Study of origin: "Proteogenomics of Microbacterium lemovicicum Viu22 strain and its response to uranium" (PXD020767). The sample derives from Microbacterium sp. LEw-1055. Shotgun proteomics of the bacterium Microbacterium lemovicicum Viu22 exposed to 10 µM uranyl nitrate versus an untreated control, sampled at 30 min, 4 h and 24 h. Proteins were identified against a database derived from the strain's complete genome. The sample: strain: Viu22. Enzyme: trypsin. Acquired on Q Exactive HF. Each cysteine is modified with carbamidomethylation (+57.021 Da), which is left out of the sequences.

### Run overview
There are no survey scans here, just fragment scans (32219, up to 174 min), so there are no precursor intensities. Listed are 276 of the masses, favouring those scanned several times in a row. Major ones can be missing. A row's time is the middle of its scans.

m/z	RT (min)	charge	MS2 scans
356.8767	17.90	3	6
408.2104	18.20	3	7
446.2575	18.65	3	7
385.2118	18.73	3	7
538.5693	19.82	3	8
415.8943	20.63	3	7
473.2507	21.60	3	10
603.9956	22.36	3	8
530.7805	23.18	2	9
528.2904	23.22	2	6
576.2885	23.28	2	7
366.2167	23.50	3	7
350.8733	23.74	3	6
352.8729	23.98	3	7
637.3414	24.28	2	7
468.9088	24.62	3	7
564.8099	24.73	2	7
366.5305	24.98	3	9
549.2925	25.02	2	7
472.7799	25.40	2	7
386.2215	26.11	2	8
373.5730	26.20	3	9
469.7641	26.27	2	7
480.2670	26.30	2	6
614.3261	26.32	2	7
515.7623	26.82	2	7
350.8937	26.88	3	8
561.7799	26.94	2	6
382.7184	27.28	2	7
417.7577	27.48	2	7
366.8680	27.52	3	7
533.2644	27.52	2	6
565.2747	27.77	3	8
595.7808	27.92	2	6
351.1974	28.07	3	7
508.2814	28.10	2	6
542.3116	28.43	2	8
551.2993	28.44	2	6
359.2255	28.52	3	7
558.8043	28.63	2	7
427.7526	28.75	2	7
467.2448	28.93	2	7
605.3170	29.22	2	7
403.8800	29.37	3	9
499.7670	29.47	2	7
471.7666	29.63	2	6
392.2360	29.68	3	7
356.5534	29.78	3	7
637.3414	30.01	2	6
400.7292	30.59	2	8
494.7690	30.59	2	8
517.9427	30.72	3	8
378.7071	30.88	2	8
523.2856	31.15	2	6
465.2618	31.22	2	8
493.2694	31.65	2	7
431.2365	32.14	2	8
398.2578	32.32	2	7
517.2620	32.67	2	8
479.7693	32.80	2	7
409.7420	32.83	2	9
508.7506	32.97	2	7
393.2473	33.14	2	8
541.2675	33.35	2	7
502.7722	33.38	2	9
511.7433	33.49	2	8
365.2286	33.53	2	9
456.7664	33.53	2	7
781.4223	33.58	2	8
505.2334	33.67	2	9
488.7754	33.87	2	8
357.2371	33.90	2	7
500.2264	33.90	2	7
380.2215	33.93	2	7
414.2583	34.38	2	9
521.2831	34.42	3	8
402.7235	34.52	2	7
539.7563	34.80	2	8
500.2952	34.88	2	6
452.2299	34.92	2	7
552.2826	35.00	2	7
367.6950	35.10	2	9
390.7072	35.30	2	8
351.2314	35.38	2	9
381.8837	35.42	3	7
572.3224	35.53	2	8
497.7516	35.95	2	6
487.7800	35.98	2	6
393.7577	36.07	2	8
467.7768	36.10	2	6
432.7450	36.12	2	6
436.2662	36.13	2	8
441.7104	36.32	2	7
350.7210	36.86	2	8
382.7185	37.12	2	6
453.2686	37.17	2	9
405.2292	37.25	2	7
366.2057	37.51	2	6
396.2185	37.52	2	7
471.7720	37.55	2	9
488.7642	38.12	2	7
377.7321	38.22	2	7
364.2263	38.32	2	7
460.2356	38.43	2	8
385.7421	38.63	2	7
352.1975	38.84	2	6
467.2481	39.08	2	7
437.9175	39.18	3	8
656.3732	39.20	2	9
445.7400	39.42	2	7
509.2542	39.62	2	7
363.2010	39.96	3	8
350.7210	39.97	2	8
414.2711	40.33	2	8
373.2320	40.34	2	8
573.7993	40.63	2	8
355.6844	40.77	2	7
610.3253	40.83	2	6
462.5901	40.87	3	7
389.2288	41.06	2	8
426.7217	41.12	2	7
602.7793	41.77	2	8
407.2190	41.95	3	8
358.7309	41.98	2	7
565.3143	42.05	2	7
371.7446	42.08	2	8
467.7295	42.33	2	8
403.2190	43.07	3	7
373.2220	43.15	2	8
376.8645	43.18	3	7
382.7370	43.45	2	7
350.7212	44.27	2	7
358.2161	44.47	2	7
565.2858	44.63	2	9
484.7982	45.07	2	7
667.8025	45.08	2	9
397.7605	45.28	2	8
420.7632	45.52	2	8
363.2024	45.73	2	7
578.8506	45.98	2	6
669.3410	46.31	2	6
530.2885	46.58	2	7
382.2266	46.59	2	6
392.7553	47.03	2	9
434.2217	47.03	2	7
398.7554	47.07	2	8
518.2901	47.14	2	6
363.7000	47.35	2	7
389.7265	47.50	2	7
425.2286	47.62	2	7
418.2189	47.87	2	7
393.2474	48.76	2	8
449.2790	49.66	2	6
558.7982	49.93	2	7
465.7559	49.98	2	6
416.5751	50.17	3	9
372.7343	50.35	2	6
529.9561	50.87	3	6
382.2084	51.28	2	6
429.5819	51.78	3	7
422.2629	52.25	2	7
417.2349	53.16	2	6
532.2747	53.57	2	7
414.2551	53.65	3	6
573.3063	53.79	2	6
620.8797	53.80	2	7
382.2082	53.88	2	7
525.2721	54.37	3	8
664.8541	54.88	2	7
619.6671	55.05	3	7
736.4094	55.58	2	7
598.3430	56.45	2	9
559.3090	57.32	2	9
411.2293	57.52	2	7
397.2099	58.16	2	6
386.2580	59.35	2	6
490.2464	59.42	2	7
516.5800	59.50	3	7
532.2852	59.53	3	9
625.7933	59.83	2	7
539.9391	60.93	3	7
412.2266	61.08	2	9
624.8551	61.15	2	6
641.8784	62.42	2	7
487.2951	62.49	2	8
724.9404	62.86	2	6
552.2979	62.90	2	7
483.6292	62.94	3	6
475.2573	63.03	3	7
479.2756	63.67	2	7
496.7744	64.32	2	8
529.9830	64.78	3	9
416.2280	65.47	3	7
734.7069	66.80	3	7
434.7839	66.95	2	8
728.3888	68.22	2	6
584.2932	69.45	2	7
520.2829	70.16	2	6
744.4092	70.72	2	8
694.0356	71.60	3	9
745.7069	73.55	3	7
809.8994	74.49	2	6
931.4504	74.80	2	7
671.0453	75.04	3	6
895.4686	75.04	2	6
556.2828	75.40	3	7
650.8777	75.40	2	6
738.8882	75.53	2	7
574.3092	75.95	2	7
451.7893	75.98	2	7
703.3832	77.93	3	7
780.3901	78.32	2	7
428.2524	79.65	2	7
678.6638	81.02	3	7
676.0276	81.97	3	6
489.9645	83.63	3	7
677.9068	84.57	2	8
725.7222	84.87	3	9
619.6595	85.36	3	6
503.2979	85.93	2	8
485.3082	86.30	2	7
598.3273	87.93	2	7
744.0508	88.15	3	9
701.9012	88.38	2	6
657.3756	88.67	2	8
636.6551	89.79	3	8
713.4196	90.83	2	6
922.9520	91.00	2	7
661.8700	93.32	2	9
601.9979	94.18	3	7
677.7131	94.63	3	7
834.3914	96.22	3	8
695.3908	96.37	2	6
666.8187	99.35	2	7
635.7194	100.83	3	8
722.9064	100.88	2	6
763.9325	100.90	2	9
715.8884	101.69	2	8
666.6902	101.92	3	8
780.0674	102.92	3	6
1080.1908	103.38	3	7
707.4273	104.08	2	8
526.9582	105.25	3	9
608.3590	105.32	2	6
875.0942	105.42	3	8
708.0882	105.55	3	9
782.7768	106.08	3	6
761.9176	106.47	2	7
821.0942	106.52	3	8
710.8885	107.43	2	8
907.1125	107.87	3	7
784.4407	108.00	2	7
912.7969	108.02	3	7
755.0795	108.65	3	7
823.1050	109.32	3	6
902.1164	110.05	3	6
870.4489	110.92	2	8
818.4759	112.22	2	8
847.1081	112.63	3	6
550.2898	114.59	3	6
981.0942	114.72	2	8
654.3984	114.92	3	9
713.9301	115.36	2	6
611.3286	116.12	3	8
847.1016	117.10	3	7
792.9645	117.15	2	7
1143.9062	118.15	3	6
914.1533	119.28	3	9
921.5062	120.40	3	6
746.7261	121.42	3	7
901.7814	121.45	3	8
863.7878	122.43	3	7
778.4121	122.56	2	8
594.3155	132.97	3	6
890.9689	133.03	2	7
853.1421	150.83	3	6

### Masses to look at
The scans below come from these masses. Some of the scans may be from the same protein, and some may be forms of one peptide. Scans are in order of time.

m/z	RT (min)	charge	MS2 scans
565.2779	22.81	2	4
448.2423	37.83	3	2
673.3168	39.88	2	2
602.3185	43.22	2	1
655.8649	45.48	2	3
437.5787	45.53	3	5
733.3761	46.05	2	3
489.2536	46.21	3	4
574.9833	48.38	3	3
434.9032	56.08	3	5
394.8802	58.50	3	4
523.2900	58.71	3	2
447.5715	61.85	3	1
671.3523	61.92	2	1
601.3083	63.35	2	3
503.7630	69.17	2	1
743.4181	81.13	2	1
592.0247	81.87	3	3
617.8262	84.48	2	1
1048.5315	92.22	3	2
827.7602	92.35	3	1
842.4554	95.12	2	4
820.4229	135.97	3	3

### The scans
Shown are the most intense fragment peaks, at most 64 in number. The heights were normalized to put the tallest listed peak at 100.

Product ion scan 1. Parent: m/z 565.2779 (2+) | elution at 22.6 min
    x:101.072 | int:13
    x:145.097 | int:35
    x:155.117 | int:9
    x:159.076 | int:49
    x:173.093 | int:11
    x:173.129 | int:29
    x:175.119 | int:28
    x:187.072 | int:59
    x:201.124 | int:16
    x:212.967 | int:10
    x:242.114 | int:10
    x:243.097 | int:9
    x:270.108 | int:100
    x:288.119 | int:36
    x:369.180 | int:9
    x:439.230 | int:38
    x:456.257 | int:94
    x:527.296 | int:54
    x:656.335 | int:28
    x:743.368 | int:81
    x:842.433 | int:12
Candidate: DATVSEAPPSR (0.99)
Interpreted peaks: 145.10 -> internal AT-CO | 159.08 -> a(2) | 173.09 -> internal AT | 173.13 -> internal TV-CO | 175.12 -> y(1) | 187.07 -> b(2) | 201.12 -> internal TV | 270.11 -> b(3)-H2O | 288.12 -> b(3) | 369.18 -> b(4)-H2O | 439.23 -> y(4)-NH3 | 456.26 -> y(4) | 527.30 -> y(5) | 656.34 -> y(6) | 743.37 -> y(7) | 842.43 -> y(8)

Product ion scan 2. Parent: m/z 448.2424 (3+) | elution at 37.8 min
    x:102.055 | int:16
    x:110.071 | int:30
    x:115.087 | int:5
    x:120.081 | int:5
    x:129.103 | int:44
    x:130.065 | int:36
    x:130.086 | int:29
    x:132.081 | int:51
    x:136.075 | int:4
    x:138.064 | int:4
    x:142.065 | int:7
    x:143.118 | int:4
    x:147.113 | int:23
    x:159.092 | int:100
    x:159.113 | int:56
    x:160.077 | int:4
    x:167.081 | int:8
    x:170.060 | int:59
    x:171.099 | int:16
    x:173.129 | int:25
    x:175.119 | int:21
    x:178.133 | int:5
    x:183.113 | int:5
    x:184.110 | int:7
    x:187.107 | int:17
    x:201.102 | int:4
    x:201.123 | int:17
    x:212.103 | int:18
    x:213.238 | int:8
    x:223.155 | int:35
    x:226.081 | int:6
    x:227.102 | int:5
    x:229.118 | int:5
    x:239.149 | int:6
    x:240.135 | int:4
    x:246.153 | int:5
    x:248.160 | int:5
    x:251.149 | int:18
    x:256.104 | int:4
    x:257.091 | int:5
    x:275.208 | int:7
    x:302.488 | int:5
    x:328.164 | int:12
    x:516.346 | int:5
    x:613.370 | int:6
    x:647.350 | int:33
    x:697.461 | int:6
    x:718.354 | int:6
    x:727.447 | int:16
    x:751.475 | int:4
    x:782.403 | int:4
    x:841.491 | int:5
Candidate: WSVENPNLQKK (0.99)
Interpreted peaks: 102.06 -> immonium E | 129.10 -> y(1)-H2O | 130.09 -> y(1)-NH3 | 147.11 -> y(1) | 159.09 -> immonium W | 275.21 -> y(2) | 516.35 -> y(4) | 613.37 -> y(5)-NH3 | 727.45 -> y(6) | 841.49 -> y(7)

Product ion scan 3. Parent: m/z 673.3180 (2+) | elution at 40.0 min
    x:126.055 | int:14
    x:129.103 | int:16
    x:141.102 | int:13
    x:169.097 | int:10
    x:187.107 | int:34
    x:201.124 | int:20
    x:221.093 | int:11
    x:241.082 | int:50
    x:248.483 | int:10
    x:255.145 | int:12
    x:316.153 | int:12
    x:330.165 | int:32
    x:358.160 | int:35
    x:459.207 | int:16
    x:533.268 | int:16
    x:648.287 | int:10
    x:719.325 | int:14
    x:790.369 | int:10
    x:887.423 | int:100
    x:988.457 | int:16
Candidate: [Acetyl]-TDVTPAADSSSPR (0.99)
Interpreted peaks: 141.10 -> internal PA-CO | 169.10 -> internal PA | 201.12 -> internal VT | 241.08 -> b(2)-H2O | 255.15 -> y(2)-NH3 | 330.17 -> a(3) | 358.16 -> b(3) | 459.21 -> b(4) | 533.27 -> y(5) | 648.29 -> y(6) | 719.33 -> y(7) | 790.37 -> y(8) | 887.42 -> y(9) | 988.46 -> y(10)

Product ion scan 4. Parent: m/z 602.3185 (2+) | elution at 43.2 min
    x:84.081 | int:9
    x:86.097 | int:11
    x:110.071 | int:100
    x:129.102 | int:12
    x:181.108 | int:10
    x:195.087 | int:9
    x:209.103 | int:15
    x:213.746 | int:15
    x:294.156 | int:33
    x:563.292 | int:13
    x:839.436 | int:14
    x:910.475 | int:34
Candidate: VGHAYLFSGPR (0.90)
From: DNA-directed DNA polymerase (dnaX, A0A2T7WYG3, Microbacterium testaceum)
Interpreted peaks: 86.10 -> immonium L/I | 110.07 -> immonium H | 129.10 -> a(2) | 181.11 -> internal HA-CO | 195.09 -> internal GH | 209.10 -> internal HA | 294.16 -> b(3) | 563.29 -> y(5) | 839.44 -> y(7) | 910.48 -> y(8)

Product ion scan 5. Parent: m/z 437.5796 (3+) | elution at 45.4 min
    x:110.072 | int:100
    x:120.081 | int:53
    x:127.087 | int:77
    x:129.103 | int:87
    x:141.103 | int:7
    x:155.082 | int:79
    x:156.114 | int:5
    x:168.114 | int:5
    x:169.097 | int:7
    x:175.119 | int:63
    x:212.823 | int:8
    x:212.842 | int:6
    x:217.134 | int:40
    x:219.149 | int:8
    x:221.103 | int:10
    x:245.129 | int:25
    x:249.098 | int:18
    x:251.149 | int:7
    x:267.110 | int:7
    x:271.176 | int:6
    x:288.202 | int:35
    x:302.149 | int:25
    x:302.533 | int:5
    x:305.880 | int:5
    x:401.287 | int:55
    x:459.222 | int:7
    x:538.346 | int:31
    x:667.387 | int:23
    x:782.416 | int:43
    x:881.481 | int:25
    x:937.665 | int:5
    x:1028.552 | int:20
Candidate: KGPFVDEHLLR (0.99)
From: Small ribosomal subunit protein uS19 (rpsS, A0A147EWT3, Microbacterium testaceum)
Interpreted peaks: 110.07 -> immonium H | 120.08 -> immonium F | 127.09 -> internal GP-CO | 155.08 -> internal GP | 168.11 -> b(2)-H2O | 169.10 -> b(2)-NH3 | 175.12 -> y(1) | 217.13 -> internal PF-CO | 245.13 -> internal PF | 249.10 -> internal EH-H2O | 251.15 -> internal HL | 267.11 -> internal EH | 271.18 -> y(2)-NH3 | 288.20 -> y(2) | 302.15 -> internal GPF | 401.29 -> y(3) | 459.22 -> internal PFVD | 538.35 -> y(4) | 667.39 -> y(5) | 782.42 -> y(6) | 881.48 -> y(7) | 1028.55 -> y(8)

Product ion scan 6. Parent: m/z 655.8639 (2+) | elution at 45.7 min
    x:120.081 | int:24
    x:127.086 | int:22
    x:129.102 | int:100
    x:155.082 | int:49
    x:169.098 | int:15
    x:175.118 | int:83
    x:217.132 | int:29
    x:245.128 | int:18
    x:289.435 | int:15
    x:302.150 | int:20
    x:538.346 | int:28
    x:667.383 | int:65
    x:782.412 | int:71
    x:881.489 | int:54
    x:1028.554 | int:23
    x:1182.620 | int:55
The same neutral mass as scan 5, in a different charge state and at about the same time. Recurring here: scan 5's y(1), y(4), y(5), y(6), y(7) and y(8).
Candidate: KGPFVDEHLLR (0.99)
From: Small ribosomal subunit protein uS19 (rpsS, A0A147EWT3, Microbacterium testaceum)
Interpreted peaks: 120.08 -> immonium F | 127.09 -> internal GP-CO | 155.08 -> internal GP | 169.10 -> b(2)-NH3 | 175.12 -> y(1) | 217.13 -> internal PF-CO | 245.13 -> internal PF | 302.15 -> internal GPF | 538.35 -> y(4) | 667.38 -> y(5) | 782.41 -> y(6) | 881.49 -> y(7) | 1028.55 -> y(8) | 1182.62 -> y(10)

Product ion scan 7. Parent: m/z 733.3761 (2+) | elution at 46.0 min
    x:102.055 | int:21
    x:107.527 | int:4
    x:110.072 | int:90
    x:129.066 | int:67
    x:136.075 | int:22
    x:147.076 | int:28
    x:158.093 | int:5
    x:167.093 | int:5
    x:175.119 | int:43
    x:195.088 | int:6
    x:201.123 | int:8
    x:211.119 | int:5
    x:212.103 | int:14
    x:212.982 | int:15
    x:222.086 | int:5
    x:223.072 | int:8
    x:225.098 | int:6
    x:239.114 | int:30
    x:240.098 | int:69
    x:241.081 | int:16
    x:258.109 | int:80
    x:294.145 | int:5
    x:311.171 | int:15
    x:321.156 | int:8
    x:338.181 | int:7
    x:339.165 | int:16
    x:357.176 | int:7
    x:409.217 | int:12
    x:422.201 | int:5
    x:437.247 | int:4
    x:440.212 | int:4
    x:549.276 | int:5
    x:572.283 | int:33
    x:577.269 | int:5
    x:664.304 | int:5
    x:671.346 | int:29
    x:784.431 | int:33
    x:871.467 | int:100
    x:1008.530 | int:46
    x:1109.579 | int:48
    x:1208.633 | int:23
Candidate: EQVTHSLVYAYR (0.99)
From: Large ribosomal subunit protein bL20 (rplT, A0A147F3R0, Microbacterium testaceum)
Interpreted peaks: 102.06 -> a(1) | 110.07 -> immonium H | 136.08 -> immonium Y | 158.09 -> y(1)-NH3 | 175.12 -> y(1) | 201.12 -> internal VT | 211.12 -> internal TH-CO | 225.10 -> internal HS | 239.11 -> internal TH | 240.10 -> b(2)-H2O | 241.08 -> b(2)-NH3 | 258.11 -> b(2) | 321.16 -> y(2)-NH3 | 338.18 -> y(2) | 339.17 -> b(3)-H2O | 357.18 -> b(3) | 409.22 -> y(3) | 437.25 -> internal HSLV | 440.21 -> b(4)-H2O | 572.28 -> y(4) | 577.27 -> b(5)-H2O | 664.30 -> b(6)-H2O | 671.35 -> y(5) | 784.43 -> y(6) | 871.47 -> y(7) | 1008.53 -> y(8) | 1109.58 -> y(9) | 1208.63 -> y(10)

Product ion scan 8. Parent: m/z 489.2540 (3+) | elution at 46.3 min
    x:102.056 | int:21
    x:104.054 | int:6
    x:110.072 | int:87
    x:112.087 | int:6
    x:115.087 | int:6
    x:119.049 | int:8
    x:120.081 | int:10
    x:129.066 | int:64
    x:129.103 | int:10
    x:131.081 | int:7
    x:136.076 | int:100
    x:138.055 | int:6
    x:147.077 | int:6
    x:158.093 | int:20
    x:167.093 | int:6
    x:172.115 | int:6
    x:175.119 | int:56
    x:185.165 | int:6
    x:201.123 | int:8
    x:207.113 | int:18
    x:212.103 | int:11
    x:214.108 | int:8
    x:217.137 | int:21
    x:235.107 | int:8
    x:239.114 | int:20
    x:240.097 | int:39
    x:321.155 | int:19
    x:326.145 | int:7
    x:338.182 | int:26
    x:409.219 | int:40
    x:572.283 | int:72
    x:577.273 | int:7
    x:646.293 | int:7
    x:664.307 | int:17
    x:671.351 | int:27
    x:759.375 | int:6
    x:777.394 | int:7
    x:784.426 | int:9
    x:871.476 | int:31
The same neutral mass as scan 7, at another charge and at about the same time. Shared peaks include scan 7's y(1), y(2), y(3), y(4) and y(5).
Candidate: EQVTHSLVYAYR (0.99)
From: Large ribosomal subunit protein bL20 (rplT, A0A147F3R0, Microbacterium testaceum)
Interpreted peaks: 102.06 -> a(1) | 110.07 -> immonium H | 112.09 -> immonium R-NH3 | 136.08 -> immonium Y | 158.09 -> y(1)-NH3 | 175.12 -> y(1) | 201.12 -> internal VT | 207.11 -> internal YA-CO | 235.11 -> internal YA | 239.11 -> internal TH | 240.10 -> b(2)-H2O | 321.16 -> y(2)-NH3 | 326.15 -> internal THS | 338.18 -> y(2) | 409.22 -> y(3) | 572.28 -> y(4) | 577.27 -> b(5)-H2O | 664.31 -> b(6)-H2O | 671.35 -> y(5) | 777.39 -> b(7)-H2O

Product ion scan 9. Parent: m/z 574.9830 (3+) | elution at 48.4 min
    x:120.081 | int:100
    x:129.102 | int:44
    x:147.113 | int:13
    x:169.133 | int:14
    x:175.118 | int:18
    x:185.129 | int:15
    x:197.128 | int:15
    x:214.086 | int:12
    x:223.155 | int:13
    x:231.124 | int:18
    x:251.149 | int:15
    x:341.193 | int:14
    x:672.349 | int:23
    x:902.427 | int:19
Candidate: KHIPVFVTETMVGHK (0.90)
From: Small ribosomal subunit protein uS19 (rpsS, A0A147EWT3, Microbacterium testaceum)
Interpreted peaks: 120.08 -> immonium F | 129.10 -> y(1)-H2O | 147.11 -> y(1) | 169.13 -> internal PV-CO | 197.13 -> internal PV | 223.16 -> internal HI-CO | 251.15 -> internal HI | 341.19 -> y(3) | 672.35 -> y(6) | 902.43 -> y(8)

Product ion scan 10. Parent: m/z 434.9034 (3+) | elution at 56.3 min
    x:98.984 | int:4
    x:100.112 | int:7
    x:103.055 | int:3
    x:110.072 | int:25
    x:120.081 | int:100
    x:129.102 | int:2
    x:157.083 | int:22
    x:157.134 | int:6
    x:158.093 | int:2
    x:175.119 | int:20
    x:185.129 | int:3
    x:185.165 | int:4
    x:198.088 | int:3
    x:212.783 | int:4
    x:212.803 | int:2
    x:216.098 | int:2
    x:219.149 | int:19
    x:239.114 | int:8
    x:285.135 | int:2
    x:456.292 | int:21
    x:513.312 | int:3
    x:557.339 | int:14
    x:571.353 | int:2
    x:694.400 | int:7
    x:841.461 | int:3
Candidate: VFGGTFHTPAIR (0.90)
Interpreted peaks: 110.07 -> immonium H | 120.08 -> immonium F | 157.13 -> internal AI-CO | 158.09 -> y(1)-NH3 | 175.12 -> y(1) | 185.13 -> internal AI | 198.09 -> internal GGT-H2O | 216.10 -> internal GGT | 219.15 -> a(2) | 239.11 -> internal HT | 285.14 -> internal FH | 456.29 -> y(4) | 557.34 -> y(5) | 694.40 -> y(6) | 841.46 -> y(7)

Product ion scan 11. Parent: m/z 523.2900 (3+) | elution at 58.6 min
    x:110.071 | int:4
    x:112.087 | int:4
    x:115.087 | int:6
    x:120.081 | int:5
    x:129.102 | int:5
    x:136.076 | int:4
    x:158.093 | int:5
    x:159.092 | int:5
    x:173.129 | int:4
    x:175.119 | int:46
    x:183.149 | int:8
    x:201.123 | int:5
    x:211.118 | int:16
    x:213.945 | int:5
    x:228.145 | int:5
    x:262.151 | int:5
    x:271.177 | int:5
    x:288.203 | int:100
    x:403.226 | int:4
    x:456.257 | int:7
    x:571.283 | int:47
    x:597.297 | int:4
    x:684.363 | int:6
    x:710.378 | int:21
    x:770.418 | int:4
Candidate: [Gln->pyro-Glu]-QTIEAALGGSRAAALR (0.30) or something unlisted (0.70)
From: 6-phospho-beta-glucosidase (NS220_09865, A0A147EWM1, Microbacterium testaceum), if the peptide is right
Interpreted peaks: 112.09 -> immonium R-NH3 | 158.09 -> y(1)-NH3 | 175.12 -> y(1) | 228.15 -> internal RA | 271.18 -> y(2)-NH3 | 288.20 -> y(2) | 597.30 -> b(6) | 710.38 -> b(7)

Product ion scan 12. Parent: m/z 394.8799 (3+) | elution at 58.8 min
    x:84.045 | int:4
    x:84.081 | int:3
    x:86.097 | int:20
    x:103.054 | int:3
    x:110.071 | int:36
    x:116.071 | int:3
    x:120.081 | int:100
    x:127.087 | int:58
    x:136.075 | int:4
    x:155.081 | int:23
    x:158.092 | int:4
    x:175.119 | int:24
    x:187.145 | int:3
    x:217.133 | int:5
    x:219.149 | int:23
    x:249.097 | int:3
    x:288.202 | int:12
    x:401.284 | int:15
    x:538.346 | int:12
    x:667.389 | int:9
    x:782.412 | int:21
Relative to scan 6, the neutral mass is about 128.10 Da lighter. Recurring here: that scan's y(1), y(4), y(5) and y(6).
Candidate: GPFVDEHLLR (0.99)
From: Small ribosomal subunit protein uS19 (rpsS, A0A147EWT3, Microbacterium testaceum)
Interpreted peaks: 84.05 -> immonium E-H2O | 86.10 -> immonium L/I | 110.07 -> immonium H | 120.08 -> immonium F | 127.09 -> a(2) | 155.08 -> b(2) | 158.09 -> y(1)-NH3 | 175.12 -> y(1) | 288.20 -> y(2) | 401.28 -> y(3) | 538.35 -> y(4) | 667.39 -> y(5) | 782.41 -> y(6)

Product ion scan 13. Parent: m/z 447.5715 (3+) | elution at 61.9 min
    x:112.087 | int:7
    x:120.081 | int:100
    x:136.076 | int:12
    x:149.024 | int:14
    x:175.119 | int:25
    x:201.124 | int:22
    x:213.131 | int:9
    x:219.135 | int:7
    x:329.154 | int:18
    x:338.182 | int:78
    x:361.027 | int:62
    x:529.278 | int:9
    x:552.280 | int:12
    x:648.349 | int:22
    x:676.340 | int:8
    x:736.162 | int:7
Candidate: RGDVTFIVDYR (0.99)
Interpreted peaks: 112.09 -> immonium R-NH3 | 120.08 -> immonium F | 136.08 -> immonium Y | 175.12 -> y(1) | 201.12 -> internal VT | 329.15 -> b(3) | 338.18 -> y(2) | 529.28 -> b(5) | 552.28 -> y(4) | 648.35 -> a(6) | 676.34 -> b(6)

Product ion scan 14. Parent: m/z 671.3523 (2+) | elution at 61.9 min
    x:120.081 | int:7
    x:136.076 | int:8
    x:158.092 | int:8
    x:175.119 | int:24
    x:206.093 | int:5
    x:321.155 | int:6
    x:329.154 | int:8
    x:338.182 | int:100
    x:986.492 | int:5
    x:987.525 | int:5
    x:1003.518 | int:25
Candidate: RGDVTFIVDYR at M+1 (0.85) or something unlisted (0.15)
Interpreted peaks: 120.08 -> immonium F | 136.08 -> immonium Y | 158.09 -> y(1)-NH3 | 175.12 -> y(1) | 321.16 -> y(2)-NH3 | 329.15 -> b(3) | 338.18 -> y(2) | 986.49 -> b(9)-NH3 | 1003.52 -> b(9)

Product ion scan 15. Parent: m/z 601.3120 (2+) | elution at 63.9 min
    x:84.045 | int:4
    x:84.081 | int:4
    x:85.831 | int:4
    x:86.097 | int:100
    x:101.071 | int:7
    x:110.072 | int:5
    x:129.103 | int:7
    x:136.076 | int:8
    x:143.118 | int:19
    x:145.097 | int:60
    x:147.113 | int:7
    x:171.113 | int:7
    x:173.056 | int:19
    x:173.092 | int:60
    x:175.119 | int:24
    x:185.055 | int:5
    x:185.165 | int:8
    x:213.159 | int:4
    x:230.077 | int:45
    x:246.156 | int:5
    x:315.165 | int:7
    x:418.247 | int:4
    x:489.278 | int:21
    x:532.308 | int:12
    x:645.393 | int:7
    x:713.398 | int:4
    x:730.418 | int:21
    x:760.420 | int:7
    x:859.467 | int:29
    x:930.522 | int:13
Candidate: DGGLEQLAATAR (0.99)
Interpreted peaks: 84.05 -> immonium E-H2O | 86.10 -> immonium L/I | 101.07 -> immonium Q | 143.12 -> internal GL-CO | 171.11 -> internal GL | 173.06 -> b(2) | 175.12 -> y(1) | 230.08 -> b(3) | 246.16 -> y(2) | 315.17 -> internal AATA | 489.28 -> y(5) | 713.40 -> y(7)-NH3 | 730.42 -> y(7) | 859.47 -> y(8)
Looks chimeric with: TAVGIDIGGTGIK [z=2] - 147.11 -> y(1) | 173.09 -> b(2) | 532.31 -> y(6) | 645.39 -> y(7) | 760.42 -> y(8) | 930.52 -> y(10)

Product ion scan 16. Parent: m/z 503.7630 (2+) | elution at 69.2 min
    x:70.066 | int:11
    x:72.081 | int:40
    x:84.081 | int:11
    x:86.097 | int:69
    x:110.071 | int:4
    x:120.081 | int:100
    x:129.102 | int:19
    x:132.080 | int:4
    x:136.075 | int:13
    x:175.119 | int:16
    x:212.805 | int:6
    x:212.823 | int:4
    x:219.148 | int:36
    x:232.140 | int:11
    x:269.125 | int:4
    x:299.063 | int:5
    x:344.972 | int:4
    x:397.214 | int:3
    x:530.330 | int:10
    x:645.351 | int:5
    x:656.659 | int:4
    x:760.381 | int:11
Candidate: FVDDLLER (0.98)
From: DNA-directed DNA polymerase (dnaX, A0A2T7WYG3, Microbacterium testaceum)
Interpreted peaks: 72.08 -> immonium V | 86.10 -> immonium L/I | 120.08 -> immonium F | 175.12 -> y(1) | 219.15 -> a(2) | 530.33 -> y(4) | 645.35 -> y(5) | 760.38 -> y(6)

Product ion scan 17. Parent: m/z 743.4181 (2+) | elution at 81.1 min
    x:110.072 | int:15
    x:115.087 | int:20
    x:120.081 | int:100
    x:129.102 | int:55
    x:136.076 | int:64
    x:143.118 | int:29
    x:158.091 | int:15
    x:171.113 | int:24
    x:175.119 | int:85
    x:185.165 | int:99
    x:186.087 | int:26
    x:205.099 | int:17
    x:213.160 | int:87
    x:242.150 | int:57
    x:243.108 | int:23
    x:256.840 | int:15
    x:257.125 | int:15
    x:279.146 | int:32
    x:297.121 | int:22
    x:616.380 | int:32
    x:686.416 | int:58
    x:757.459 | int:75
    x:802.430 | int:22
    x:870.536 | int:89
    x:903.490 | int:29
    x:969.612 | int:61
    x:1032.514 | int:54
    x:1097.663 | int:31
Candidate: VLAGLETADISIGAR (0.90)
Interpreted peaks: 158.09 -> y(1)-NH3 | 175.12 -> y(1) | 185.17 -> a(2) | 213.16 -> b(2) | 242.15 -> internal LAG | 616.38 -> y(6) | 903.49 -> y(9)

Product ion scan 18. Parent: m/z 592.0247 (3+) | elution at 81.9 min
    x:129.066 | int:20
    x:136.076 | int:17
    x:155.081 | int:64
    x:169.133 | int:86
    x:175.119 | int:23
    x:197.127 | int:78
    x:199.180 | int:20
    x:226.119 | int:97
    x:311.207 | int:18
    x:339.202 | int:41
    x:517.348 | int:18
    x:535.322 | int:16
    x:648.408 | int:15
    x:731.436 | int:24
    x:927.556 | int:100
Candidate: AGAPGALPVLPVVDTIKR (0.90)
Interpreted peaks: 129.07 -> b(2) | 175.12 -> y(1) | 226.12 -> internal GAP | 339.20 -> internal PGAL | 517.35 -> y(4) | 535.32 -> internal PGALPV | 731.44 -> y(6) | 927.56 -> y(8)

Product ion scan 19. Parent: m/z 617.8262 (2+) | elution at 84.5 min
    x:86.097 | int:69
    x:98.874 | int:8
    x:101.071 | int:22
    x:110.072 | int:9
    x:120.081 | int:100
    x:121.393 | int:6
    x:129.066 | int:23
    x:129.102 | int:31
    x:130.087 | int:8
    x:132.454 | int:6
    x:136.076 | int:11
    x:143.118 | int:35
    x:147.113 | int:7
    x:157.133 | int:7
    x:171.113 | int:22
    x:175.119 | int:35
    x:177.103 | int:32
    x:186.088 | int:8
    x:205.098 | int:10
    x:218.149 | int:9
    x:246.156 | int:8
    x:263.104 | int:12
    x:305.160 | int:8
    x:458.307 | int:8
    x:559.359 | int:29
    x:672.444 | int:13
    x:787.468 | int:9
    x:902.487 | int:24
Candidate: GAGFDDLTVLAR (0.99)
Interpreted peaks: 86.10 -> immonium L/I | 101.07 -> a(2) | 120.08 -> immonium F | 129.07 -> b(2) | 175.12 -> y(1) | 177.10 -> internal GF-CO | 186.09 -> b(3) | 205.10 -> internal GF | 246.16 -> y(2) | 263.10 -> internal FD | 458.31 -> y(4) | 559.36 -> y(5) | 672.44 -> y(6) | 787.47 -> y(7) | 902.49 -> y(8)

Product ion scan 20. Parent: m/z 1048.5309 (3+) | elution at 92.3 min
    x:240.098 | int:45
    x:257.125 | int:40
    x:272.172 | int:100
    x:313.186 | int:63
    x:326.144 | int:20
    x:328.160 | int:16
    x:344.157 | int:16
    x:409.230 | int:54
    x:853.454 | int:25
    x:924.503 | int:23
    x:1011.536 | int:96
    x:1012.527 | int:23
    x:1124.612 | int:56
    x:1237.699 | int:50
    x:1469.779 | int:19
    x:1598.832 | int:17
Candidate: LAQQSQGAVAAYLDEETMLLSATSAGKHPR (0.90)
Interpreted peaks: 257.13 -> internal QQ | 272.17 -> y(2) | 313.19 -> b(3) | 326.14 -> internal QQS-H2O | 328.16 -> internal AQQ | 344.16 -> internal QQS | 409.23 -> y(3) | 853.45 -> y(8) | 924.50 -> y(9) | 1011.54 -> y(10) | 1124.61 -> y(11) | 1237.70 -> y(12) | 1469.78 -> y(14) | 1598.83 -> y(15)

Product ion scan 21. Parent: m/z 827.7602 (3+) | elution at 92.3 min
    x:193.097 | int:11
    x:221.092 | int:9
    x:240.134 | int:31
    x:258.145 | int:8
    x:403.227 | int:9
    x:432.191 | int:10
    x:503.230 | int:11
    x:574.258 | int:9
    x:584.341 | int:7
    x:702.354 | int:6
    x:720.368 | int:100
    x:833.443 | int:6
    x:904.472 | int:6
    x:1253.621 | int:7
Candidate: GSIINVSSTAGLQGYEALPGYNAAK (0.90)
Interpreted peaks: 193.10 -> internal GY-CO | 221.09 -> internal GY | 240.13 -> b(3)-H2O | 258.15 -> b(3) | 403.23 -> y(4) | 432.19 -> internal PGYN | 574.26 -> internal PGYNAA | 584.34 -> b(6) | 720.37 -> y(7) | 833.44 -> y(8) | 904.47 -> y(9) | 1253.62 -> y(12)

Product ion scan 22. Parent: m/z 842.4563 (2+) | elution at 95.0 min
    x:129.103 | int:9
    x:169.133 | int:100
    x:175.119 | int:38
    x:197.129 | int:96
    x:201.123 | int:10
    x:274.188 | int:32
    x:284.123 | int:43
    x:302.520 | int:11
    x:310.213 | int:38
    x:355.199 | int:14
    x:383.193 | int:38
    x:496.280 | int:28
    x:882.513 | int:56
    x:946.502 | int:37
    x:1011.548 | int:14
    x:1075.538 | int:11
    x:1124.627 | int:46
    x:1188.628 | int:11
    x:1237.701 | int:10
Candidate: ADPVILEPLM[Oxidation]SVEVR (0.99)
Interpreted peaks: 175.12 -> y(1) | 274.19 -> y(2) | 284.12 -> b(3) | 310.21 -> internal PVI | 355.20 -> a(4) | 383.19 -> b(4) | 496.28 -> b(5) | 946.50 -> y(8) | 1011.55 -> y(9)-CH4SO | 1075.54 -> y(9) | 1124.63 -> y(10)-CH4SO | 1188.63 -> y(10)

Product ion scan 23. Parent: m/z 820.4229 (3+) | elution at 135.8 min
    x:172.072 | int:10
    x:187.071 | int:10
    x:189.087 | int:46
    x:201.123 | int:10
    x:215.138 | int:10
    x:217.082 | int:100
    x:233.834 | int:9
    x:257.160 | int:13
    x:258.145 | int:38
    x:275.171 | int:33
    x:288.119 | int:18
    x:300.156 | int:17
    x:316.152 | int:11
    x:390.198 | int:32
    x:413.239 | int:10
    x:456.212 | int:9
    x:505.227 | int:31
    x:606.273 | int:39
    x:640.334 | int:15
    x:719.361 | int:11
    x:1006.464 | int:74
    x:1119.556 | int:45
Candidate: SEVGTLALDLAGNVIGETLTDDQK (0.90)
Interpreted peaks: 172.07 -> internal GN | 187.07 -> internal GE | 189.09 -> a(2) | 215.14 -> internal TL | 217.08 -> b(2) | 257.16 -> y(2)-H2O | 258.15 -> y(2)-NH3 | 275.17 -> y(2) | 288.12 -> internal GET | 300.16 -> internal ALD | 316.15 -> b(3) | 390.20 -> y(3) | 413.24 -> internal LALD | 456.21 -> b(5)-H2O | 505.23 -> y(4) | 606.27 -> y(5) | 640.33 -> b(7)-H2O | 719.36 -> y(6) | 1006.46 -> y(9) | 1119.56 -> y(10)

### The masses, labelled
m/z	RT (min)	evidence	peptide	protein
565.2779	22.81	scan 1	DATVSEAPPSR	-
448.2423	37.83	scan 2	WSVENPNLQKK	-
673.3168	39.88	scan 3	[Acetyl]-TDVTPAADSSSPR	-
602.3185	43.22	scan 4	VGHAYLFSGPR	dnaX
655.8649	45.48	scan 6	KGPFVDEHLLR	rpsS
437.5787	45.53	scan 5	KGPFVDEHLLR	rpsS
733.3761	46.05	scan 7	EQVTHSLVYAYR	rplT
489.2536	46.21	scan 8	EQVTHSLVYAYR	rplT
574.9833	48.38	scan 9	KHIPVFVTETMVGHK	rpsS
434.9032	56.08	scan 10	VFGGTFHTPAIR	-
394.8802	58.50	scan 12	GPFVDEHLLR	rpsS
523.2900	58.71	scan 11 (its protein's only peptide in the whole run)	[Gln->pyro-Glu]-QTIEAALGGSRAAALR (only a guess)	6-phospho-beta-glucosidase (A0A147EWM1), if the peptide is right (rests on one peptide)
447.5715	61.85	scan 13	RGDVTFIVDYR	-
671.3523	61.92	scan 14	RGDVTFIVDYR at M+1	-
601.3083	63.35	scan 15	DGGLEQLAATAR	-
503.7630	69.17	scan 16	FVDDLLER	dnaX
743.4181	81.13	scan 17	VLAGLETADISIGAR	-
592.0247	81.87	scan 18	AGAPGALPVLPVVDTIKR	-
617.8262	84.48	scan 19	GAGFDDLTVLAR	-
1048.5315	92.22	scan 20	LAQQSQGAVAAYLDEETMLLSATSAGKHPR	-
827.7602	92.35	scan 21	GSIINVSSTAGLQGYEALPGYNAAK	-
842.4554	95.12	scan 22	ADPVILEPLM[Oxidation]SVEVR	-
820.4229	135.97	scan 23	SEVGTLALDLAGNVIGETLTDDQK	-

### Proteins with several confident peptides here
- Scans 4 and 16: 2 peptides of DNA-directed DNA polymerase (dnaX, A0A2T7WYG3, Microbacterium testaceum). These scans cover residues 36-46 and 288-295 of its 991 residues.
- Scans 5, 6, 9 and 12: 3 peptides of Small ribosomal subunit protein uS19 (rpsS, A0A147EWT3, Microbacterium testaceum). These scans cover residues 7-17 and 56-70 of its 93 residues.